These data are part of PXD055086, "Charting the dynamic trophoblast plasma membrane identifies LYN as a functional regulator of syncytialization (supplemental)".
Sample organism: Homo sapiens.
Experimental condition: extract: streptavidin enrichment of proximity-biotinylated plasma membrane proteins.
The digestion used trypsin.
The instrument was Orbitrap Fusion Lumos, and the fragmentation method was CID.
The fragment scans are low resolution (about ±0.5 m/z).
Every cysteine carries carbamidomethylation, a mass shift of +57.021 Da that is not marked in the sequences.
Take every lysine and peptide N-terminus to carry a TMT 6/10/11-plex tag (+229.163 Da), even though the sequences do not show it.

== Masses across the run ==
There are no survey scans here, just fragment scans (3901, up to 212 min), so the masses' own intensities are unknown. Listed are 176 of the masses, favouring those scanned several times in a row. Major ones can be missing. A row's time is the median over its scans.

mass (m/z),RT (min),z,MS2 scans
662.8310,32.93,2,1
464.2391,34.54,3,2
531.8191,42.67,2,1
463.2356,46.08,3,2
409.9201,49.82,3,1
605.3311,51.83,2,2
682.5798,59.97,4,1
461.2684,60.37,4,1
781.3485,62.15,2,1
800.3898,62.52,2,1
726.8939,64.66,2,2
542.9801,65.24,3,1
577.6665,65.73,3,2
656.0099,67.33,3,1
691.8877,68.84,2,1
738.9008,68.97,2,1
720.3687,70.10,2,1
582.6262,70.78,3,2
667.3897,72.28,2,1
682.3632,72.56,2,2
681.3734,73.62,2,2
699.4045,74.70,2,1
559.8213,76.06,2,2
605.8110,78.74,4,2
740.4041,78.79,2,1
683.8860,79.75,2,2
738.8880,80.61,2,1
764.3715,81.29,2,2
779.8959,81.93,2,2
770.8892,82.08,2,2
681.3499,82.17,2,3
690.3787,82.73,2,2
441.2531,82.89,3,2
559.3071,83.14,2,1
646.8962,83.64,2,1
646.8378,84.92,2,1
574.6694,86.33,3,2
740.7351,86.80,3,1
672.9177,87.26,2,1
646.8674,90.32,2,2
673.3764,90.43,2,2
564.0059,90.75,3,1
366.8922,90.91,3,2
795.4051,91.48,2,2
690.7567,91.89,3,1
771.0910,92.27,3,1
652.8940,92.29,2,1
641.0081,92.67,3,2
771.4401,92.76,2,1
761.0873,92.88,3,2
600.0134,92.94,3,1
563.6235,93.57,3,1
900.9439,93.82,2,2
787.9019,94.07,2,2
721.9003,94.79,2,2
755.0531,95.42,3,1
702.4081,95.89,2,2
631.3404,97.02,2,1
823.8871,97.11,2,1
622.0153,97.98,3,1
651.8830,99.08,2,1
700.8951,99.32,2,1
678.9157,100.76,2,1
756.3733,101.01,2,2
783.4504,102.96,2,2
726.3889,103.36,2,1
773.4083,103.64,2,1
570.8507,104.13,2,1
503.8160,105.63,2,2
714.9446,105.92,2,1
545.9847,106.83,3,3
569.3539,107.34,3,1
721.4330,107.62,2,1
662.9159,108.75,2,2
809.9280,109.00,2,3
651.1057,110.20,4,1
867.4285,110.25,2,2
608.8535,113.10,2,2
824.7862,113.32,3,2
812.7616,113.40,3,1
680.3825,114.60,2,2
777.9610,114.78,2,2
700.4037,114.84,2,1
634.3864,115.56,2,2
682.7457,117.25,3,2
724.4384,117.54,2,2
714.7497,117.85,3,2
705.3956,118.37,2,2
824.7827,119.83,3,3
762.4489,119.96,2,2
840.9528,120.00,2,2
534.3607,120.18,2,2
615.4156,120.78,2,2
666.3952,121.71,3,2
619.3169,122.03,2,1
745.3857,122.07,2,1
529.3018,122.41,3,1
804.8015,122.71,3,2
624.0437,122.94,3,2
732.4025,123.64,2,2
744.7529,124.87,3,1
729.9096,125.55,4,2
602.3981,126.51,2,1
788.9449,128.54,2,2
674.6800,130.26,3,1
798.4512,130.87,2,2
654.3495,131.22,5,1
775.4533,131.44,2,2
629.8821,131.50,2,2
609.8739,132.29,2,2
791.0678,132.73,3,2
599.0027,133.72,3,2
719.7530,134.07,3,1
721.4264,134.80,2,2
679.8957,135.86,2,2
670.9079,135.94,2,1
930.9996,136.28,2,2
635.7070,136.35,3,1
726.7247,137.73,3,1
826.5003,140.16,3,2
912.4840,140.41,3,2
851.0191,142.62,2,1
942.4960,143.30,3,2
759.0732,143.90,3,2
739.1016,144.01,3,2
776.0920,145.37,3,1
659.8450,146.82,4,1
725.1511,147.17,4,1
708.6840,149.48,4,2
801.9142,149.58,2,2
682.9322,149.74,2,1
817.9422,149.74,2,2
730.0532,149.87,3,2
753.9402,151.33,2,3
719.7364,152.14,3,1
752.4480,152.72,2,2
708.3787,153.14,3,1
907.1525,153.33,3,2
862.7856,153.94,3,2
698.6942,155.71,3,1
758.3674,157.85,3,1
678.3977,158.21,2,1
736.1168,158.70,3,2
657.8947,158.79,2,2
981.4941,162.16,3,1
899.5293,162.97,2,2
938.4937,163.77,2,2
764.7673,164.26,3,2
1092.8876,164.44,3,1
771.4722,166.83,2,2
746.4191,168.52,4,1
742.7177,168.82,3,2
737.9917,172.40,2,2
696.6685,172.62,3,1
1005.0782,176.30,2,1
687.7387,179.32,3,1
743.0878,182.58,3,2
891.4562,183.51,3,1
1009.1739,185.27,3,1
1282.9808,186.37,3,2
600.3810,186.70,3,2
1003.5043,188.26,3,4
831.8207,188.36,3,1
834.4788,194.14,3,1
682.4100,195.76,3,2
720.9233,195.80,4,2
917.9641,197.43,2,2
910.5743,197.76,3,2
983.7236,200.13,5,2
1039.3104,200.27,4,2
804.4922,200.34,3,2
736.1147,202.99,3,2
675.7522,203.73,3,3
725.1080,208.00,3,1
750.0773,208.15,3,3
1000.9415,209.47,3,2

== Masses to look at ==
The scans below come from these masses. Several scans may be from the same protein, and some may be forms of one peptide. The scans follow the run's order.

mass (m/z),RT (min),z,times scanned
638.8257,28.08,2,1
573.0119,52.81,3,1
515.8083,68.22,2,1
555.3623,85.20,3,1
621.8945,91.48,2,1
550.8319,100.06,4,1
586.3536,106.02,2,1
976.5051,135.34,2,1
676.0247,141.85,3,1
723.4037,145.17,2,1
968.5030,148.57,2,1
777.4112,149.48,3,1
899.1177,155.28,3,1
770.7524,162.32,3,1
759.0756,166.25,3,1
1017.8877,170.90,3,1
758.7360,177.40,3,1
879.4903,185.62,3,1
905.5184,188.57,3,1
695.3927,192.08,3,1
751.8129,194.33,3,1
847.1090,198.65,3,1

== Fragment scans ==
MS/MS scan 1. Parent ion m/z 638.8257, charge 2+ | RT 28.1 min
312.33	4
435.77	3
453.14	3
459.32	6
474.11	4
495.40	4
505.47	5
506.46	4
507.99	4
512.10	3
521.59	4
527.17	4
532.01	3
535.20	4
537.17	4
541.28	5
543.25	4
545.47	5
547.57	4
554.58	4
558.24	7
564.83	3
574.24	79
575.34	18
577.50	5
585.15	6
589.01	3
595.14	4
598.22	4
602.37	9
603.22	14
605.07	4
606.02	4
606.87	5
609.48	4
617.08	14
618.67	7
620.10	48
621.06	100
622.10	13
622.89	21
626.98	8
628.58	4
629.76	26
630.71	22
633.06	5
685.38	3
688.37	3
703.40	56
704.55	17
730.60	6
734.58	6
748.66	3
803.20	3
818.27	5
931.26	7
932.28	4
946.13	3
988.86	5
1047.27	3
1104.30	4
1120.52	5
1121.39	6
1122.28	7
Peak annotations:
703.40	y7
818.27	y8
459.32	b2
574.24	b3
685.38	y7-H2O
603.22	a4
629.76	p-H2O²⁺
575.34	b3 iso1
704.55	y7 iso1
Candidates, best first:
1. TQDGTAQGNR, confident
From: Integrin beta-4 (ITGB4, P16144)

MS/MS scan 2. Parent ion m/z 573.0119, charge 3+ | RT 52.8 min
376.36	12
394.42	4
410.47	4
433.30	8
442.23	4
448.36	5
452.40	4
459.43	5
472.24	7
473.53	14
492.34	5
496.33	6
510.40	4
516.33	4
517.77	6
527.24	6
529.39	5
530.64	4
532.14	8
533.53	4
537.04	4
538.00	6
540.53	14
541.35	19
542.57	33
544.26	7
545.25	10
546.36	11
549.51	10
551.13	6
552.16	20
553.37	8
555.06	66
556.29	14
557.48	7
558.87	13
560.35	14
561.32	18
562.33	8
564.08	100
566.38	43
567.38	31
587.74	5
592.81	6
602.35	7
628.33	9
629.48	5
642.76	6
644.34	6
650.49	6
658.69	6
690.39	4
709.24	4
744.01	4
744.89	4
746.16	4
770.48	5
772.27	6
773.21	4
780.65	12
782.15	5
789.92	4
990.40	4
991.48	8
Peak annotations:
376.36	y1
433.30	y2
566.38	y8²⁺
473.53	b3
Candidates, best first:
1. DGALLVAVCRGK, possible
2. KAEGTPNQGK, unlikely
From: Fanconi anemia group J protein (BRIP1, Q9BX63), if the peptide is right

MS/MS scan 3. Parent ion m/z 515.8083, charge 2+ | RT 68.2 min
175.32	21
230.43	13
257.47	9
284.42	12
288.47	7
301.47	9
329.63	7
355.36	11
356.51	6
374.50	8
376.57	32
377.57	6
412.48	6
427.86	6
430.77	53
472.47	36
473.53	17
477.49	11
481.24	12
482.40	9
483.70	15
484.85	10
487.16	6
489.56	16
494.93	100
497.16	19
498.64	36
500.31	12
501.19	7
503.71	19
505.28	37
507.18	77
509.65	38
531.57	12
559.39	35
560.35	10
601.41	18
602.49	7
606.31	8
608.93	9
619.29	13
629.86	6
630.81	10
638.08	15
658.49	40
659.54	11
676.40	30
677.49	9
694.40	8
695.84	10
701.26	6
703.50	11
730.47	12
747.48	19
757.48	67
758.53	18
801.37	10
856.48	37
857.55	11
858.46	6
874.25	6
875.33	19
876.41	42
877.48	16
Peak annotations:
175.32	y1
472.47	y4
601.41	y5
730.47	y6
559.39	b3
658.49	b4
757.48	b5
856.48	b6
355.36	y3-H2O
301.47	y5²⁺ or b1
507.18	p-H2O²⁺
560.35	b3 iso1
602.49	y5 iso1
659.54	b4 iso1
758.53	b5 iso1
857.55	b6 iso1
Candidates, best first:
1. AEEVVVR, confident
From: Integrin beta-4 (ITGB4, P16144)

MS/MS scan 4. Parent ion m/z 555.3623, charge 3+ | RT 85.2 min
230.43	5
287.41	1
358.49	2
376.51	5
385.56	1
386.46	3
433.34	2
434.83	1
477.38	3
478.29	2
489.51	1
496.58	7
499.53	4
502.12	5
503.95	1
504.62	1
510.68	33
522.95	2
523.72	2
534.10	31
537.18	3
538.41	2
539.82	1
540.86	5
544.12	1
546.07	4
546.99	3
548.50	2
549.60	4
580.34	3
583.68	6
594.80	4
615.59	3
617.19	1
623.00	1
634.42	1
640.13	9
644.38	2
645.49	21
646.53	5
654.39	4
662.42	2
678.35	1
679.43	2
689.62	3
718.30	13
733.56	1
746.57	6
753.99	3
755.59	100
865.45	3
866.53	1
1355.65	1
Peak annotations:
376.51	y1
477.38	y2
548.50	y3
645.49	y4
583.68	y6²⁺
640.13	y7²⁺
689.62	y8²⁺
386.46	b2
499.53	b3
662.42	b4
510.68	b5²⁺
594.80	b7²⁺
549.60	p-H2O³⁺
646.53	y4 iso1
Candidates, best first:
1. GVIYKPATK, confident
From: Carbonic anhydrase 12 (CA12, O43570)

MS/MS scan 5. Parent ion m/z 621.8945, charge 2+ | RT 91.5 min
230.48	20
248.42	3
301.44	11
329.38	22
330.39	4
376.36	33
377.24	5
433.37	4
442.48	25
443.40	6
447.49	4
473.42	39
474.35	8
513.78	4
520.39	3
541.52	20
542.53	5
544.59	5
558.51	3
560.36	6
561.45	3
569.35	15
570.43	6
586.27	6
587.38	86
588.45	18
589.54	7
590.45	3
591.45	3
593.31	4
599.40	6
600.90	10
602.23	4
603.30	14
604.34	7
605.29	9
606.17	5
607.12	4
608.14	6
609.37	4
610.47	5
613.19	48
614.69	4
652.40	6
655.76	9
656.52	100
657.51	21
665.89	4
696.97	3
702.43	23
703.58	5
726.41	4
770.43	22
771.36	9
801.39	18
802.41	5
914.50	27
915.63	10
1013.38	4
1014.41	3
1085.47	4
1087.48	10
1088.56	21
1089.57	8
Peak annotations:
376.36	y1
473.42	y2
587.38	y3
702.43	y4
801.39	y5
914.50	y6
329.38	b1
442.48	b2
541.52	b3
656.52	b4
770.43	b5
569.35	y3-H2O
301.44	a1
613.19	p-H2O²⁺
377.24	y1 iso1
443.40	b2 iso1
474.35	y2 iso1
542.53	b3 iso1
588.45	y3 iso1
657.51	b4 iso1
703.58	y4 iso1
771.36	b5 iso1
802.41	y5 iso1
915.63	y6 iso1
Candidates, best first:
1. VLVDNPK, confident
From: Integrin beta-4 (ITGB4, P16144)

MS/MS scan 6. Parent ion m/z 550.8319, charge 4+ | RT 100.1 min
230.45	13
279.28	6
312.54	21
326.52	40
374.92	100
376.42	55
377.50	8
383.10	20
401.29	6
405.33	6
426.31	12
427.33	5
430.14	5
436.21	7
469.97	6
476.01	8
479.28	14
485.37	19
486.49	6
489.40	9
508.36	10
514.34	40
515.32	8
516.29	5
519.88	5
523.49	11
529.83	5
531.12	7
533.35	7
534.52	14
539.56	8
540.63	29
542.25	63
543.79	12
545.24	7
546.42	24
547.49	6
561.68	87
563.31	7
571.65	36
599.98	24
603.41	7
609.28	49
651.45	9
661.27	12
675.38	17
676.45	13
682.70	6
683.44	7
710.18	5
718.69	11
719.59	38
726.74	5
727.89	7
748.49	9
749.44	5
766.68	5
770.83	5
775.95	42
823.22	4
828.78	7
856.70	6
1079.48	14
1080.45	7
Peak annotations:
376.42	y1
489.40	y2
546.42	y3
661.27	y4
748.49	y5
374.92	y5²⁺
1079.48	y8
540.63	y8²⁺
775.95	y10²⁺
401.29	b2
514.34	b3
651.45	b4
326.52	b4²⁺
561.68	b6²⁺
485.37	b9³⁺
856.70	b12²⁺
571.65	b12³⁺
609.28	b13³⁺
383.10	b5²⁺ or b2-H2O
377.50	y1 iso1
515.32	b3 iso1
547.49	y3 iso1
749.44	y5 iso1
1080.45	y8 iso1
Candidates, best first:
1. GNIHLKPSFSDGLK, confident
From: Integrin beta-4 (ITGB4, P16144)

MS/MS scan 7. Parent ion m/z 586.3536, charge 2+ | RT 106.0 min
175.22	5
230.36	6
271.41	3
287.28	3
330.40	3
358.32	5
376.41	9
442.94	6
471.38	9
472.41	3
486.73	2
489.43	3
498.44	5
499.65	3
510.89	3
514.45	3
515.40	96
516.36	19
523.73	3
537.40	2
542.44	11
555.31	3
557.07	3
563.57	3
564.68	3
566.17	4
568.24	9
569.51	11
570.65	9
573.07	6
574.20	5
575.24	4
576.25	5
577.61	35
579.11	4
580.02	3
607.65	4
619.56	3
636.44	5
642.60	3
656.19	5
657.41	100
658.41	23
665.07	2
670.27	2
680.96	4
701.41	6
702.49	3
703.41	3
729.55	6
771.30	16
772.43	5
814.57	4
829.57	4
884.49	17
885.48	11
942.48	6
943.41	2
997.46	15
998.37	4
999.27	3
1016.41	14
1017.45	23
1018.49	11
Peak annotations:
175.22	y1
515.40	y4
701.41	y6
814.57	y7
287.28	b1
358.32	b2
471.38	b3
542.44	b4
657.41	b5
771.30	b6
884.49	b7
997.46	b8
577.61	p-H2O²⁺
472.41	b3 iso1
516.36	y4 iso1
658.41	b5 iso1
702.49	y6 iso1
772.43	b6 iso1
998.37	b8 iso1
Candidates, best first:
1. GALADNLLR, confident
From: Dipeptidase 1 (DPEP1, P16444)

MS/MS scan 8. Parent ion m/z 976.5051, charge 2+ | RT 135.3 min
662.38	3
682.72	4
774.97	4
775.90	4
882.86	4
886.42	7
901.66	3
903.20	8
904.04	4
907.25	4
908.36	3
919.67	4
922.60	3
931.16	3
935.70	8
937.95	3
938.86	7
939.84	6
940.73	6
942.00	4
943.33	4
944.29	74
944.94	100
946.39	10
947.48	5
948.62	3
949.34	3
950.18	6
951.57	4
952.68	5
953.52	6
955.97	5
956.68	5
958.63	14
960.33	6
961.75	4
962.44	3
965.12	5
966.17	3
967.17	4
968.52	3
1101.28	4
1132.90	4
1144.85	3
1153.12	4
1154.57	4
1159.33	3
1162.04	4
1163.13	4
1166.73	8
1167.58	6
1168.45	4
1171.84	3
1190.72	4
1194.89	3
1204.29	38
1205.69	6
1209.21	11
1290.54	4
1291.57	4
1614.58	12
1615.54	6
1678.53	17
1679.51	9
Peak annotations:
886.42	y8
1290.54	y11
662.38	b4
1678.53	b13
1205.69	b9-NH3
1291.57	y11 iso1
1679.51	b13 iso1
Candidates, best first:
1. GM[Oxidation]VEFQEGVELVDVR, probable
From: Integrin beta-4 (ITGB4, P16144)

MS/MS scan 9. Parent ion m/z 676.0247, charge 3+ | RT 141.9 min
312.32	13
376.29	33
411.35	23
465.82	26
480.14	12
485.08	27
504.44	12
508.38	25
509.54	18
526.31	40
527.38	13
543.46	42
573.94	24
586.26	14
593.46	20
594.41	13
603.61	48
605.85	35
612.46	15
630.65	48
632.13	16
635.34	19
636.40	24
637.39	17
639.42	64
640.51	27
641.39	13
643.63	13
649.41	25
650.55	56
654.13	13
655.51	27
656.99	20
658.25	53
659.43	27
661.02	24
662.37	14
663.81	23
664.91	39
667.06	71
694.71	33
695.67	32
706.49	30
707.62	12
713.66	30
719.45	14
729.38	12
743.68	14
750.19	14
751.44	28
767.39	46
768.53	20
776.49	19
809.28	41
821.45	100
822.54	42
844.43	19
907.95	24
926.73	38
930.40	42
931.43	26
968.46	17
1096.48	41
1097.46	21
Peak annotations:
312.32	y2
411.35	y3
526.31	y4
639.42	y5
767.39	y6
930.40	y7
465.82	y7²⁺
603.61	y9²⁺
661.02	y10²⁺
593.46	b3
706.49	b4
821.45	b5
968.46	b6
1096.48	b7
630.65	b8²⁺
694.71	b9²⁺
926.73	b13²⁺
527.38	y4 iso1
640.51	y5 iso1
707.62	b4 iso1
768.53	y6 iso1
822.54	b5 iso1
931.43	y7 iso1
1097.46	b7 iso1
Candidates, best first:
1. LSYLDFQYQLDVHR, confident
From: Granulocyte-macrophage colony-stimulating factor receptor subunit alpha (CSF2RA, P15509)

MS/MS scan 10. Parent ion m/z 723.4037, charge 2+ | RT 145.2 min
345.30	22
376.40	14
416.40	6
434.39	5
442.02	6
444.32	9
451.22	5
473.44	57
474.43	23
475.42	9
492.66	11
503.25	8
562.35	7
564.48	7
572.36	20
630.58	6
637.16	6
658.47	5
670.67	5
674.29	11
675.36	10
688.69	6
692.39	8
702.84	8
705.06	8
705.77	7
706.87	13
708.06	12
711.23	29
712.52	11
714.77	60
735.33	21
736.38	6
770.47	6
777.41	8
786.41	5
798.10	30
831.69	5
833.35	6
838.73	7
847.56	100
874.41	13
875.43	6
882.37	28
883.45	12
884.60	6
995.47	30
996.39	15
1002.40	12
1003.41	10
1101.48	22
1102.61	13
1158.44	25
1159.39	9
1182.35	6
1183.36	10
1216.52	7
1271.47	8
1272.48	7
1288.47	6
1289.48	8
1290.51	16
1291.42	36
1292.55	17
Peak annotations:
451.22	y3
564.48	y4
711.23	y5
874.41	y6
1002.40	y7
1101.48	y8
345.30	b1
444.32	b2
572.36	b3
735.33	b4
882.37	b5
995.47	b6
1158.44	b7
1271.47	b8
416.40	a2
736.38	b4 iso1
875.43	y6 iso1
883.45	b5 iso1
996.39	b6 iso1
1003.41	y7 iso1
1102.61	y8 iso1
1159.39	b7 iso1
1272.48	b8 iso1
Candidates, best first:
1. DVQYFLYIR, confident
From: Granulocyte-macrophage colony-stimulating factor receptor subunit alpha (CSF2RA, P15509)

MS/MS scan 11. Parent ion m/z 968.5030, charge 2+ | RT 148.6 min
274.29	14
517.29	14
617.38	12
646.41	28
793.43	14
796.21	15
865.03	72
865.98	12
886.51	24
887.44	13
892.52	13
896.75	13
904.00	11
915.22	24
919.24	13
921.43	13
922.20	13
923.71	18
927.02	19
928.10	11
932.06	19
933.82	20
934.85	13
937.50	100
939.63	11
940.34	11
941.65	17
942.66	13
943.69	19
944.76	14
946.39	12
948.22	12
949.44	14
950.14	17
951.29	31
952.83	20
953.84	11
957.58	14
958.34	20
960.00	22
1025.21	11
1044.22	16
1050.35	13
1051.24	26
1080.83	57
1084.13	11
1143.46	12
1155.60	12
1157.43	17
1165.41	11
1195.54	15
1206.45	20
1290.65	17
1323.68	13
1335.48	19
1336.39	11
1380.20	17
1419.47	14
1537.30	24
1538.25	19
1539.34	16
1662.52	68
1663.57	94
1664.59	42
Compared with scan 8, this peptide measures about 16.00 Da lighter. Recurring here: that scan's y8 and y11. Shifted by that mass: that scan's b4 to 646.41, b13 to 1662.52.
Peak annotations:
274.29	y2
886.51	y8
1143.46	y10
1290.65	y11
1419.47	y12
517.29	b3
646.41	b4
793.43	b5
921.43	b6
1050.35	b7
1206.45	b9
1335.48	b10
1662.52	b13
887.44	y8 iso1
1336.39	b10 iso1
Candidates, best first:
1. GMVEFQEGVELVDVR, confident
From: Integrin beta-4 (ITGB4, P16144)

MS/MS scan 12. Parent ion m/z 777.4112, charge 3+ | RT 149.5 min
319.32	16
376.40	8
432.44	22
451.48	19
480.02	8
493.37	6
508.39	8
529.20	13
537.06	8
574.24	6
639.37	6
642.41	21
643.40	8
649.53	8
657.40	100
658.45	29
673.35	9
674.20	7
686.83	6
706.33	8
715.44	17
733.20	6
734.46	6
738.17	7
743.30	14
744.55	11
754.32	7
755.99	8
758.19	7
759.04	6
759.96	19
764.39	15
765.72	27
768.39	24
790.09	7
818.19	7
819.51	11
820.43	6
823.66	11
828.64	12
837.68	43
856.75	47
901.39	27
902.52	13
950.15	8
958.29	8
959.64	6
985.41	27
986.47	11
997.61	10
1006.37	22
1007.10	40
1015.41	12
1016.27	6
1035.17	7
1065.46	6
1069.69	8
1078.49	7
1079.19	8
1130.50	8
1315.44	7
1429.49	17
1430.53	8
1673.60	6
Peak annotations:
319.32	y3
657.40	y6
451.48	y8²⁺
480.02	y9²⁺
1015.41	y10
508.39	y10²⁺
1130.50	y11
673.35	y13²⁺
529.20	b3
642.41	b4
743.30	b5
856.75	b6
985.41	b7
1315.44	b10
686.83	b11²⁺
1429.49	b12
764.39	b13²⁺
1673.60	b14
837.68	b14²⁺
950.15	b16²⁺
1006.37	b17²⁺
1035.17	b18²⁺
1078.49	b19²⁺
639.37	y6-H2O
649.53	b10-H2O²⁺
706.33	b12-H2O²⁺
997.61	b17-H2O²⁺
1069.69	b19-H2O²⁺
715.44	b12²⁺ or a5
901.39	y8 or y17²⁺
958.29	y9 or y18²⁺
643.40	b4 iso1
1016.27	y10 iso1
1430.53	b12 iso1
Candidates, best first:
1. EGIITIESQDGGPFPQLGSR, confident
From: Integrin beta-4 (ITGB4, P16144)

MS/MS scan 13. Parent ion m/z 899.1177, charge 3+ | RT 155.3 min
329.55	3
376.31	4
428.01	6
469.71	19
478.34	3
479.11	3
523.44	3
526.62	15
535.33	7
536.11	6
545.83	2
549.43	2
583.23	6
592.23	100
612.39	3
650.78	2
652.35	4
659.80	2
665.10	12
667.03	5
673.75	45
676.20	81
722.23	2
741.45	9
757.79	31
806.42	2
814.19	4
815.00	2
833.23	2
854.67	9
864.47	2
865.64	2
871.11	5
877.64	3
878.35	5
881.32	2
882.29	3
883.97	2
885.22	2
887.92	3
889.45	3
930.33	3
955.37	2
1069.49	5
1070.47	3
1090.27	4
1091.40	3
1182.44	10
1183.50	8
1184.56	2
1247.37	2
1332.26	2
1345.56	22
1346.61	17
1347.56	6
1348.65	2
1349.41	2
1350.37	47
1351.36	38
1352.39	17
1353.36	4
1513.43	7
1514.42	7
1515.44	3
Peak annotations:
652.35	y3
930.33	y5
1090.27	y6
1350.37	y8
676.20	y8²⁺
1513.43	y9
757.79	y9²⁺
612.39	b4
741.45	b5
955.37	b7
1069.49	b8
1182.44	b9
592.23	b9²⁺
1345.56	b10
673.75	b10²⁺
1070.47	b8 iso1
1091.40	y6 iso1
1183.50	b9 iso1
1346.61	b10 iso1
1351.36	y8 iso1
1514.42	y9 iso1
Candidates, best first:
1. VPSVELTNLYPYCDYEM[Oxidation]K, confident
From: Integrin beta-4 (ITGB4, P16144)

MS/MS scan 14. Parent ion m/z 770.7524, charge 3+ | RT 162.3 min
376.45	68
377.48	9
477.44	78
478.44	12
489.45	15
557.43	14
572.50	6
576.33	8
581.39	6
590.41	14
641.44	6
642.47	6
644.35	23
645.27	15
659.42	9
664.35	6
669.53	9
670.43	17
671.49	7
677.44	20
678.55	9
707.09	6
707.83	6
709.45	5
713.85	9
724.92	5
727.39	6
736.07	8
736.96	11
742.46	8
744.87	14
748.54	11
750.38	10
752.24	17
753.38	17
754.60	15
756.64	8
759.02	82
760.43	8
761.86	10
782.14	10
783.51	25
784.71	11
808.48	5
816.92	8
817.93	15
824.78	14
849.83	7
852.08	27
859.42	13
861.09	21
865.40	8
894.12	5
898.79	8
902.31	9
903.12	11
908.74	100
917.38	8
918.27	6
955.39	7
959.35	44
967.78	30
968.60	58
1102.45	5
Peak annotations:
376.45	y1
477.44	y2
590.41	y3
677.44	y4
748.54	y5
736.07	y11²⁺
557.43	b3
670.43	b4
783.51	b5
644.35	b10²⁺
782.14	b12²⁺
861.09	b14²⁺
572.50	y3-H2O
659.42	y4-H2O
669.53	y10-H2O²⁺
808.48	b13-H2O²⁺
852.08	b14-H2O²⁺
959.35	b16-H2O²⁺
642.47	a4
908.74	b15-H2O²⁺ or y6
377.48	y1 iso1
478.44	y2 iso1
671.49	b4 iso1
784.71	b5 iso1
Candidates, best first:
1. DVILLGDFNADCASLTK, confident
From: Deoxyribonuclease-1-like 1 (DNASE1L1, P49184)

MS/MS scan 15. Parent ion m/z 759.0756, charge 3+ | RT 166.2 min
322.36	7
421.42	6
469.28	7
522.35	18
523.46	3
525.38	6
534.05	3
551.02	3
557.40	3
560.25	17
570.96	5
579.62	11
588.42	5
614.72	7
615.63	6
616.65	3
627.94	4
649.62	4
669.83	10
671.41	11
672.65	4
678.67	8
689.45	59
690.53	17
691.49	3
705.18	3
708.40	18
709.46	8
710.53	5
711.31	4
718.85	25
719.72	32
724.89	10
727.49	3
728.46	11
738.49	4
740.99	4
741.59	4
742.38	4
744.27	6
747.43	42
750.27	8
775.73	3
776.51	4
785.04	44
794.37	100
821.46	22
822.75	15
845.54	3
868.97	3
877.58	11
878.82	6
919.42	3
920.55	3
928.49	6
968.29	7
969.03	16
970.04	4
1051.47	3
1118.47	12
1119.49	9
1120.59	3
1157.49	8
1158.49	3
Peak annotations:
522.35	y4
708.40	y5
821.46	y6
794.37	y13²⁺
588.42	b4
689.45	b5
1157.49	b9
579.62	b9²⁺
627.94	b10²⁺
877.58	b14²⁺
469.28	b3-H2O
671.41	b5-H2O
718.85	b12-H2O²⁺
669.83	b11-H2O²⁺ or b11-NH3²⁺
523.46	y4 iso1
690.53	b5 iso1
709.46	y5 iso1
1158.49	b9 iso1
Candidates, best first:
1. GSLTTPPCNPTVLWTVFR, confident
From: Carbonic anhydrase 12 (CA12, O43570)

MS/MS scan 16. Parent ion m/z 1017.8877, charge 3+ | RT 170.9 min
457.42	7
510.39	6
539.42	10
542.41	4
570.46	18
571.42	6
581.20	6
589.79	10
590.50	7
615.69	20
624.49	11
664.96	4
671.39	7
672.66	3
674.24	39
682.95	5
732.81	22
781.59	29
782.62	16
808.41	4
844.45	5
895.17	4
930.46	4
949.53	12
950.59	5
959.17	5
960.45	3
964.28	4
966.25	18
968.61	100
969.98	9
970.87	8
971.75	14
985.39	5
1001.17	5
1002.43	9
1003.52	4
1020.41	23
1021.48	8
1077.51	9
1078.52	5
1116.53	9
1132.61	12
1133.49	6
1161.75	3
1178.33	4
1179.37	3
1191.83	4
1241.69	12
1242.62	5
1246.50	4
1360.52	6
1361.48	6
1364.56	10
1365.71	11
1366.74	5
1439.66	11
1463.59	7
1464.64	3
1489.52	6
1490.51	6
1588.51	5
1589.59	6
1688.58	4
Peak annotations:
671.39	y5
808.41	y6
510.39	y8²⁺
1132.61	y9
1360.52	y11
844.45	y14²⁺
1241.69	y22²⁺
457.42	b2
570.46	b3
781.59	b5
949.53	b7
1077.51	b8
539.42	b8²⁺
589.79	b9²⁺
1364.56	b11
732.81	b12²⁺
960.45	b16²⁺
1365.71	b23²⁺
1439.66	b24²⁺
1002.43	y8-NH3
895.17	b15-H2O²⁺
542.41	a3
571.42	b3 iso1
782.62	b5 iso1
950.59	b7 iso1
1003.52	y8-NH3 iso1
1078.52	b8 iso1
1133.49	y9 iso1
Candidates, best first:
1. LNIPNPAQTSVVVEDLLPNHSYVFR, confident
From: Integrin beta-4 (ITGB4, P16144)

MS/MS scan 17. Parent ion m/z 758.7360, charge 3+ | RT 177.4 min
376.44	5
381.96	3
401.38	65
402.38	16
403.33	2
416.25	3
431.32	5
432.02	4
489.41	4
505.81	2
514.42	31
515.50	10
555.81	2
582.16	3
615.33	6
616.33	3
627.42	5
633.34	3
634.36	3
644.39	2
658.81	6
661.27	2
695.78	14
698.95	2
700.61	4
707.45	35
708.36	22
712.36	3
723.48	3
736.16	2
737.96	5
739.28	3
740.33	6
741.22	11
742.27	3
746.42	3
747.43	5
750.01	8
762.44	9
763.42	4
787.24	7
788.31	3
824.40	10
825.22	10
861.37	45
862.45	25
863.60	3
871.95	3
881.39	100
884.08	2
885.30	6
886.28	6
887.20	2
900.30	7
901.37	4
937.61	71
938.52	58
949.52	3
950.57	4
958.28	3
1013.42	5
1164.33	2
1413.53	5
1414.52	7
Peak annotations:
401.38	y3
514.42	y4
627.42	y5
658.81	y11²⁺
707.45	y12²⁺
615.33	b4
762.44	b5
861.37	b6
695.78	b11²⁺
824.40	b13²⁺
881.39	b14²⁺
937.61	b15²⁺
402.38	y3 iso1
515.50	y4 iso1
616.33	b4 iso1
763.42	b5 iso1
862.45	b6 iso1
Candidates, best first:
1. GQEAFVPGFNIEELLPER, probable
From: Carbonic anhydrase 12 (CA12, O43570)

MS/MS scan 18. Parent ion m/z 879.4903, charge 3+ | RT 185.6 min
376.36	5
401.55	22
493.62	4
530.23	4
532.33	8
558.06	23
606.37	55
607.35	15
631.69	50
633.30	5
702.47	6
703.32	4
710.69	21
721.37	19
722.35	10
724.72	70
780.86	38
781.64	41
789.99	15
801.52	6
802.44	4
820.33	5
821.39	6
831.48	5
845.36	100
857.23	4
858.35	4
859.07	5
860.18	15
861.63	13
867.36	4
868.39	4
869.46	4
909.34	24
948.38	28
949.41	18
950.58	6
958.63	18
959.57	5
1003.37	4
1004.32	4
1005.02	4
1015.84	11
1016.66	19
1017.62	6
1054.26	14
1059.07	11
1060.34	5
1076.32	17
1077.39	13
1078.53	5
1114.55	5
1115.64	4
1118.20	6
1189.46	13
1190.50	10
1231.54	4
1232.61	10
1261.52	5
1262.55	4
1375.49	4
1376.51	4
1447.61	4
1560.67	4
Peak annotations:
606.37	y5
721.37	y6
820.33	y7
948.38	y9
1076.32	y10
1189.46	y11
1375.49	y12
801.52	b3
1114.55	b6
558.06	b6²⁺
1261.52	b7
631.69	b7²⁺
1447.61	b8
724.72	b8²⁺
1560.67	b9
780.86	b9²⁺
845.36	b10²⁺
958.63	b13²⁺
1015.84	b14²⁺
1118.20	b16²⁺
1231.54	b18²⁺
532.33	y4-NH3
909.34	b12²⁺ or y16-H2O²⁺
607.35	y5 iso1
722.35	y6 iso1
949.41	y9 iso1
1077.39	y10 iso1
1115.64	b6 iso1
1190.50	y11 iso1
1262.55	b7 iso1
1376.51	y12 iso1
Candidates, best first:
1. VKDALEFWLQAGVDGFQVR, confident
From: Amino acid transporter heavy chain SLC3A2 (SLC3A2, P08195)

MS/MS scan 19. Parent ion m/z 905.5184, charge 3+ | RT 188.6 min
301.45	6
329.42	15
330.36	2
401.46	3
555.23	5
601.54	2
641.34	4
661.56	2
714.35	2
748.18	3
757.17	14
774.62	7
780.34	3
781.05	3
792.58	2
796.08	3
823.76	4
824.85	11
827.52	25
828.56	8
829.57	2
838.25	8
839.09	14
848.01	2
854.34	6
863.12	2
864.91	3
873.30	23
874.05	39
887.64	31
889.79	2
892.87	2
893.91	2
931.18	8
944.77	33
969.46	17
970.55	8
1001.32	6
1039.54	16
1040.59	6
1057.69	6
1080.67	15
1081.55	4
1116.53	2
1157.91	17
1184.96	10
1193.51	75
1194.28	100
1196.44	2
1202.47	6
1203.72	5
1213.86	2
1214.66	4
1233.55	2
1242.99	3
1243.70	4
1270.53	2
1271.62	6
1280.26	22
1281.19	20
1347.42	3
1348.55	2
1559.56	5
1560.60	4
Peak annotations:
714.35	y6
827.52	y7
1039.54	y9
780.34	y11²⁺
873.30	y13²⁺
931.18	y14²⁺
1080.67	y17²⁺
1193.51	y19²⁺
796.08	y19³⁺
555.23	b3
854.34	b6
969.46	b7
757.17	b10²⁺
838.25	b11²⁺
944.77	b13²⁺
1057.69	b15²⁺
1157.91	b17²⁺
1214.66	b18²⁺
1184.96	y19-H2O²⁺ or y19-NH3²⁺
828.56	y7 iso1
970.55	b7 iso1
Candidates, best first:
1. VPEGLEDVSKYPDLIAELLR, confident
From: Dipeptidase 1 (DPEP1, P16444)

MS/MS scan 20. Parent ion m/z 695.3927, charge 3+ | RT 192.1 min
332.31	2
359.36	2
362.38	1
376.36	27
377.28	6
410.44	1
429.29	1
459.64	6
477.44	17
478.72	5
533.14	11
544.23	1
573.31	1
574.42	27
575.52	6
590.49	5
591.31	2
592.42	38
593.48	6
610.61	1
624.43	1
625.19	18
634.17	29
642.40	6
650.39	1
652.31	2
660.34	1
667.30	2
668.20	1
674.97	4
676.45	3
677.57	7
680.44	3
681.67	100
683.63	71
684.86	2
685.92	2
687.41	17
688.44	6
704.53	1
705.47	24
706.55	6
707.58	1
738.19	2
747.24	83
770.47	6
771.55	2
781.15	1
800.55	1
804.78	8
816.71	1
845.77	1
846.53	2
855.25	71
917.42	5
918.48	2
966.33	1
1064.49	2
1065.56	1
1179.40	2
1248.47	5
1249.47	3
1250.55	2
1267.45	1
Peak annotations:
376.36	y1
477.44	y2
592.42	y3
705.47	y4
642.40	b4
770.47	b5
533.14	b7²⁺
590.49	b8²⁺
634.17	b9²⁺
747.24	b11²⁺
804.78	b12²⁺
855.25	b13²⁺
574.42	y3-H2O
687.41	y4-H2O
625.19	b9-H2O²⁺
681.67	b10-H2O²⁺
377.28	y1 iso1
575.52	y3-H2O iso1
593.48	y3 iso1
706.55	y4 iso1
771.55	b5 iso1
Candidates, best first:
1. EIGIQFFDSLLDTK, confident
From: Granulocyte-macrophage colony-stimulating factor receptor subunit alpha (CSF2RA, P15509)

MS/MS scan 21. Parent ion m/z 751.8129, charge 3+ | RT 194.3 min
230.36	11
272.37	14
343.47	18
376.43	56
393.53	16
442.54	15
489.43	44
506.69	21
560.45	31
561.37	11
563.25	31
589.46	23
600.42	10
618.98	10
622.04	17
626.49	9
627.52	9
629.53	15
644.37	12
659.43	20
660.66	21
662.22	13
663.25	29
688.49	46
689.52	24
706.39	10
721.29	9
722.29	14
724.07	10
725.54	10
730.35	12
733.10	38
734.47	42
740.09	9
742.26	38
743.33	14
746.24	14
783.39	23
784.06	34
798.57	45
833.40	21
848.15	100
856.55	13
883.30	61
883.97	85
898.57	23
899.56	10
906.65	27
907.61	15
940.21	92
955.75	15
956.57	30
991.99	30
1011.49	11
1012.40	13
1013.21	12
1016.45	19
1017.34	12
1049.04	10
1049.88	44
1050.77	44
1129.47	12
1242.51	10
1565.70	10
Peak annotations:
272.37	y2
629.53	y3
742.26	y4
856.55	y5
1016.45	y6
622.04	y8²⁺
783.39	y11²⁺
833.40	y12²⁺
906.65	y13²⁺
956.57	y14²⁺
589.46	b3
688.49	b4
898.57	b6
1011.49	b7
506.69	b7²⁺
563.25	b8²⁺
991.99	b13²⁺
725.54	y4-NH3
689.52	b4 iso1
743.33	y4 iso1
899.56	b6 iso1
1017.34	y6 iso1
Candidates, best first:
1. LVFVPLLLLCNIKPR, confident
From: Equilibrative nucleoside transporter 1 (SLC29A1, Q99808)

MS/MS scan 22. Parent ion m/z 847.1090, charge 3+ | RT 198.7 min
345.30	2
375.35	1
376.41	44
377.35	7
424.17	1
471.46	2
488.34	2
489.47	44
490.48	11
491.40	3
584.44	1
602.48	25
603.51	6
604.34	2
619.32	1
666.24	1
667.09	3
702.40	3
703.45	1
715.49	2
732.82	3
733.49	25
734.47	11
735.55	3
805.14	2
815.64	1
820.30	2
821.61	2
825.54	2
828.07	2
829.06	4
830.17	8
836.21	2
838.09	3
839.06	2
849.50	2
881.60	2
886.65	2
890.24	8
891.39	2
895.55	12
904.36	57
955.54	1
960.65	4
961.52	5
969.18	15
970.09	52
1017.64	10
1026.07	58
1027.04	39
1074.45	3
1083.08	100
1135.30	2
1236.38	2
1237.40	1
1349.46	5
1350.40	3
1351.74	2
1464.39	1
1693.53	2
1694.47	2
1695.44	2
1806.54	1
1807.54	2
Peak annotations:
376.41	y1
489.47	y2
602.48	y3
733.49	y4
961.52	y6
732.82	b10²⁺
1693.53	b12
904.36	b13²⁺
969.18	b14²⁺
1026.07	b15²⁺
715.49	y4-H2O
960.65	b14-H2O²⁺
377.35	y1 iso1
490.48	y2 iso1
603.51	y3 iso1
734.47	y4 iso1
1694.47	b12 iso1
Candidates, best first:
1. YWNYSHSAPQDDLMLIK, confident
From: Probable inactive serine protease 37 (PRSS37, A4D1T9)

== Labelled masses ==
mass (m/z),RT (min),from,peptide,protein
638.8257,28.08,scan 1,TQDGTAQGNR,ITGB4
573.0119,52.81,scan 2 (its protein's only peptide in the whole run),DGALLVAVCRGK (only a guess),"BRIP1, if the peptide is right (rests on one peptide)"
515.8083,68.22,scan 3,AEEVVVR,ITGB4
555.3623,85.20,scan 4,GVIYKPATK,CA12
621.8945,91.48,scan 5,VLVDNPK,ITGB4
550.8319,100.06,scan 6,GNIHLKPSFSDGLK,ITGB4
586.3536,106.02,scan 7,GALADNLLR,DPEP1
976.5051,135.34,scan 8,GM[Oxidation]VEFQEGVELVDVR,ITGB4
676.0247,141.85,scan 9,LSYLDFQYQLDVHR,CSF2RA
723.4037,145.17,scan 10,DVQYFLYIR,CSF2RA
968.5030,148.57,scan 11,GMVEFQEGVELVDVR,ITGB4
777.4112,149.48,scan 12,EGIITIESQDGGPFPQLGSR,ITGB4
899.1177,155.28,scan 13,VPSVELTNLYPYCDYEM[Oxidation]K,ITGB4
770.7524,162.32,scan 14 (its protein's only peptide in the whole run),DVILLGDFNADCASLTK,DNASE1L1 (rests on one peptide)
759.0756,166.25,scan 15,GSLTTPPCNPTVLWTVFR,CA12
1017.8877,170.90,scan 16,LNIPNPAQTSVVVEDLLPNHSYVFR,ITGB4
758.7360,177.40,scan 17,GQEAFVPGFNIEELLPER,CA12
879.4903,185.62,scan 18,VKDALEFWLQAGVDGFQVR,SLC3A2
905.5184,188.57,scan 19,VPEGLEDVSKYPDLIAELLR,DPEP1
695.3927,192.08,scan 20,EIGIQFFDSLLDTK,CSF2RA
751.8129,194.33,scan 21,LVFVPLLLLCNIKPR,SLC29A1
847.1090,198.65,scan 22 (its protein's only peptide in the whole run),YWNYSHSAPQDDLMLIK,PRSS37 (rests on one peptide)

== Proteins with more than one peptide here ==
- Scans 1, 3, 5, 6, 8, 11, 12, 13 and 16: 8 peptides of Integrin beta-4 (ITGB4, P16144). These scans cover residues 432-445, 664-670, 931-945, 1028-1037, 1178-1195, 1273-1279, 1575-1599 and 1729-1748 of its 1822 residues.
- Scans 4, 15 and 17: 3 peptides of Carbonic anhydrase 12 (CA12, O43570). These scans cover residues 197-214, 223-240 and 339-347 of its 354 residues.
- Scans 7 and 19: 2 peptides of Dipeptidase 1 (DPEP1, P16444). These scans cover residues 311-330 and 340-348 of its 411 residues.
- Scans 9, 10 and 20: 3 peptides of Granulocyte-macrophage colony-stimulating factor receptor subunit alpha (CSF2RA, P15509). These scans cover residues 147-155, 200-213 and 246-259 of its 400 residues.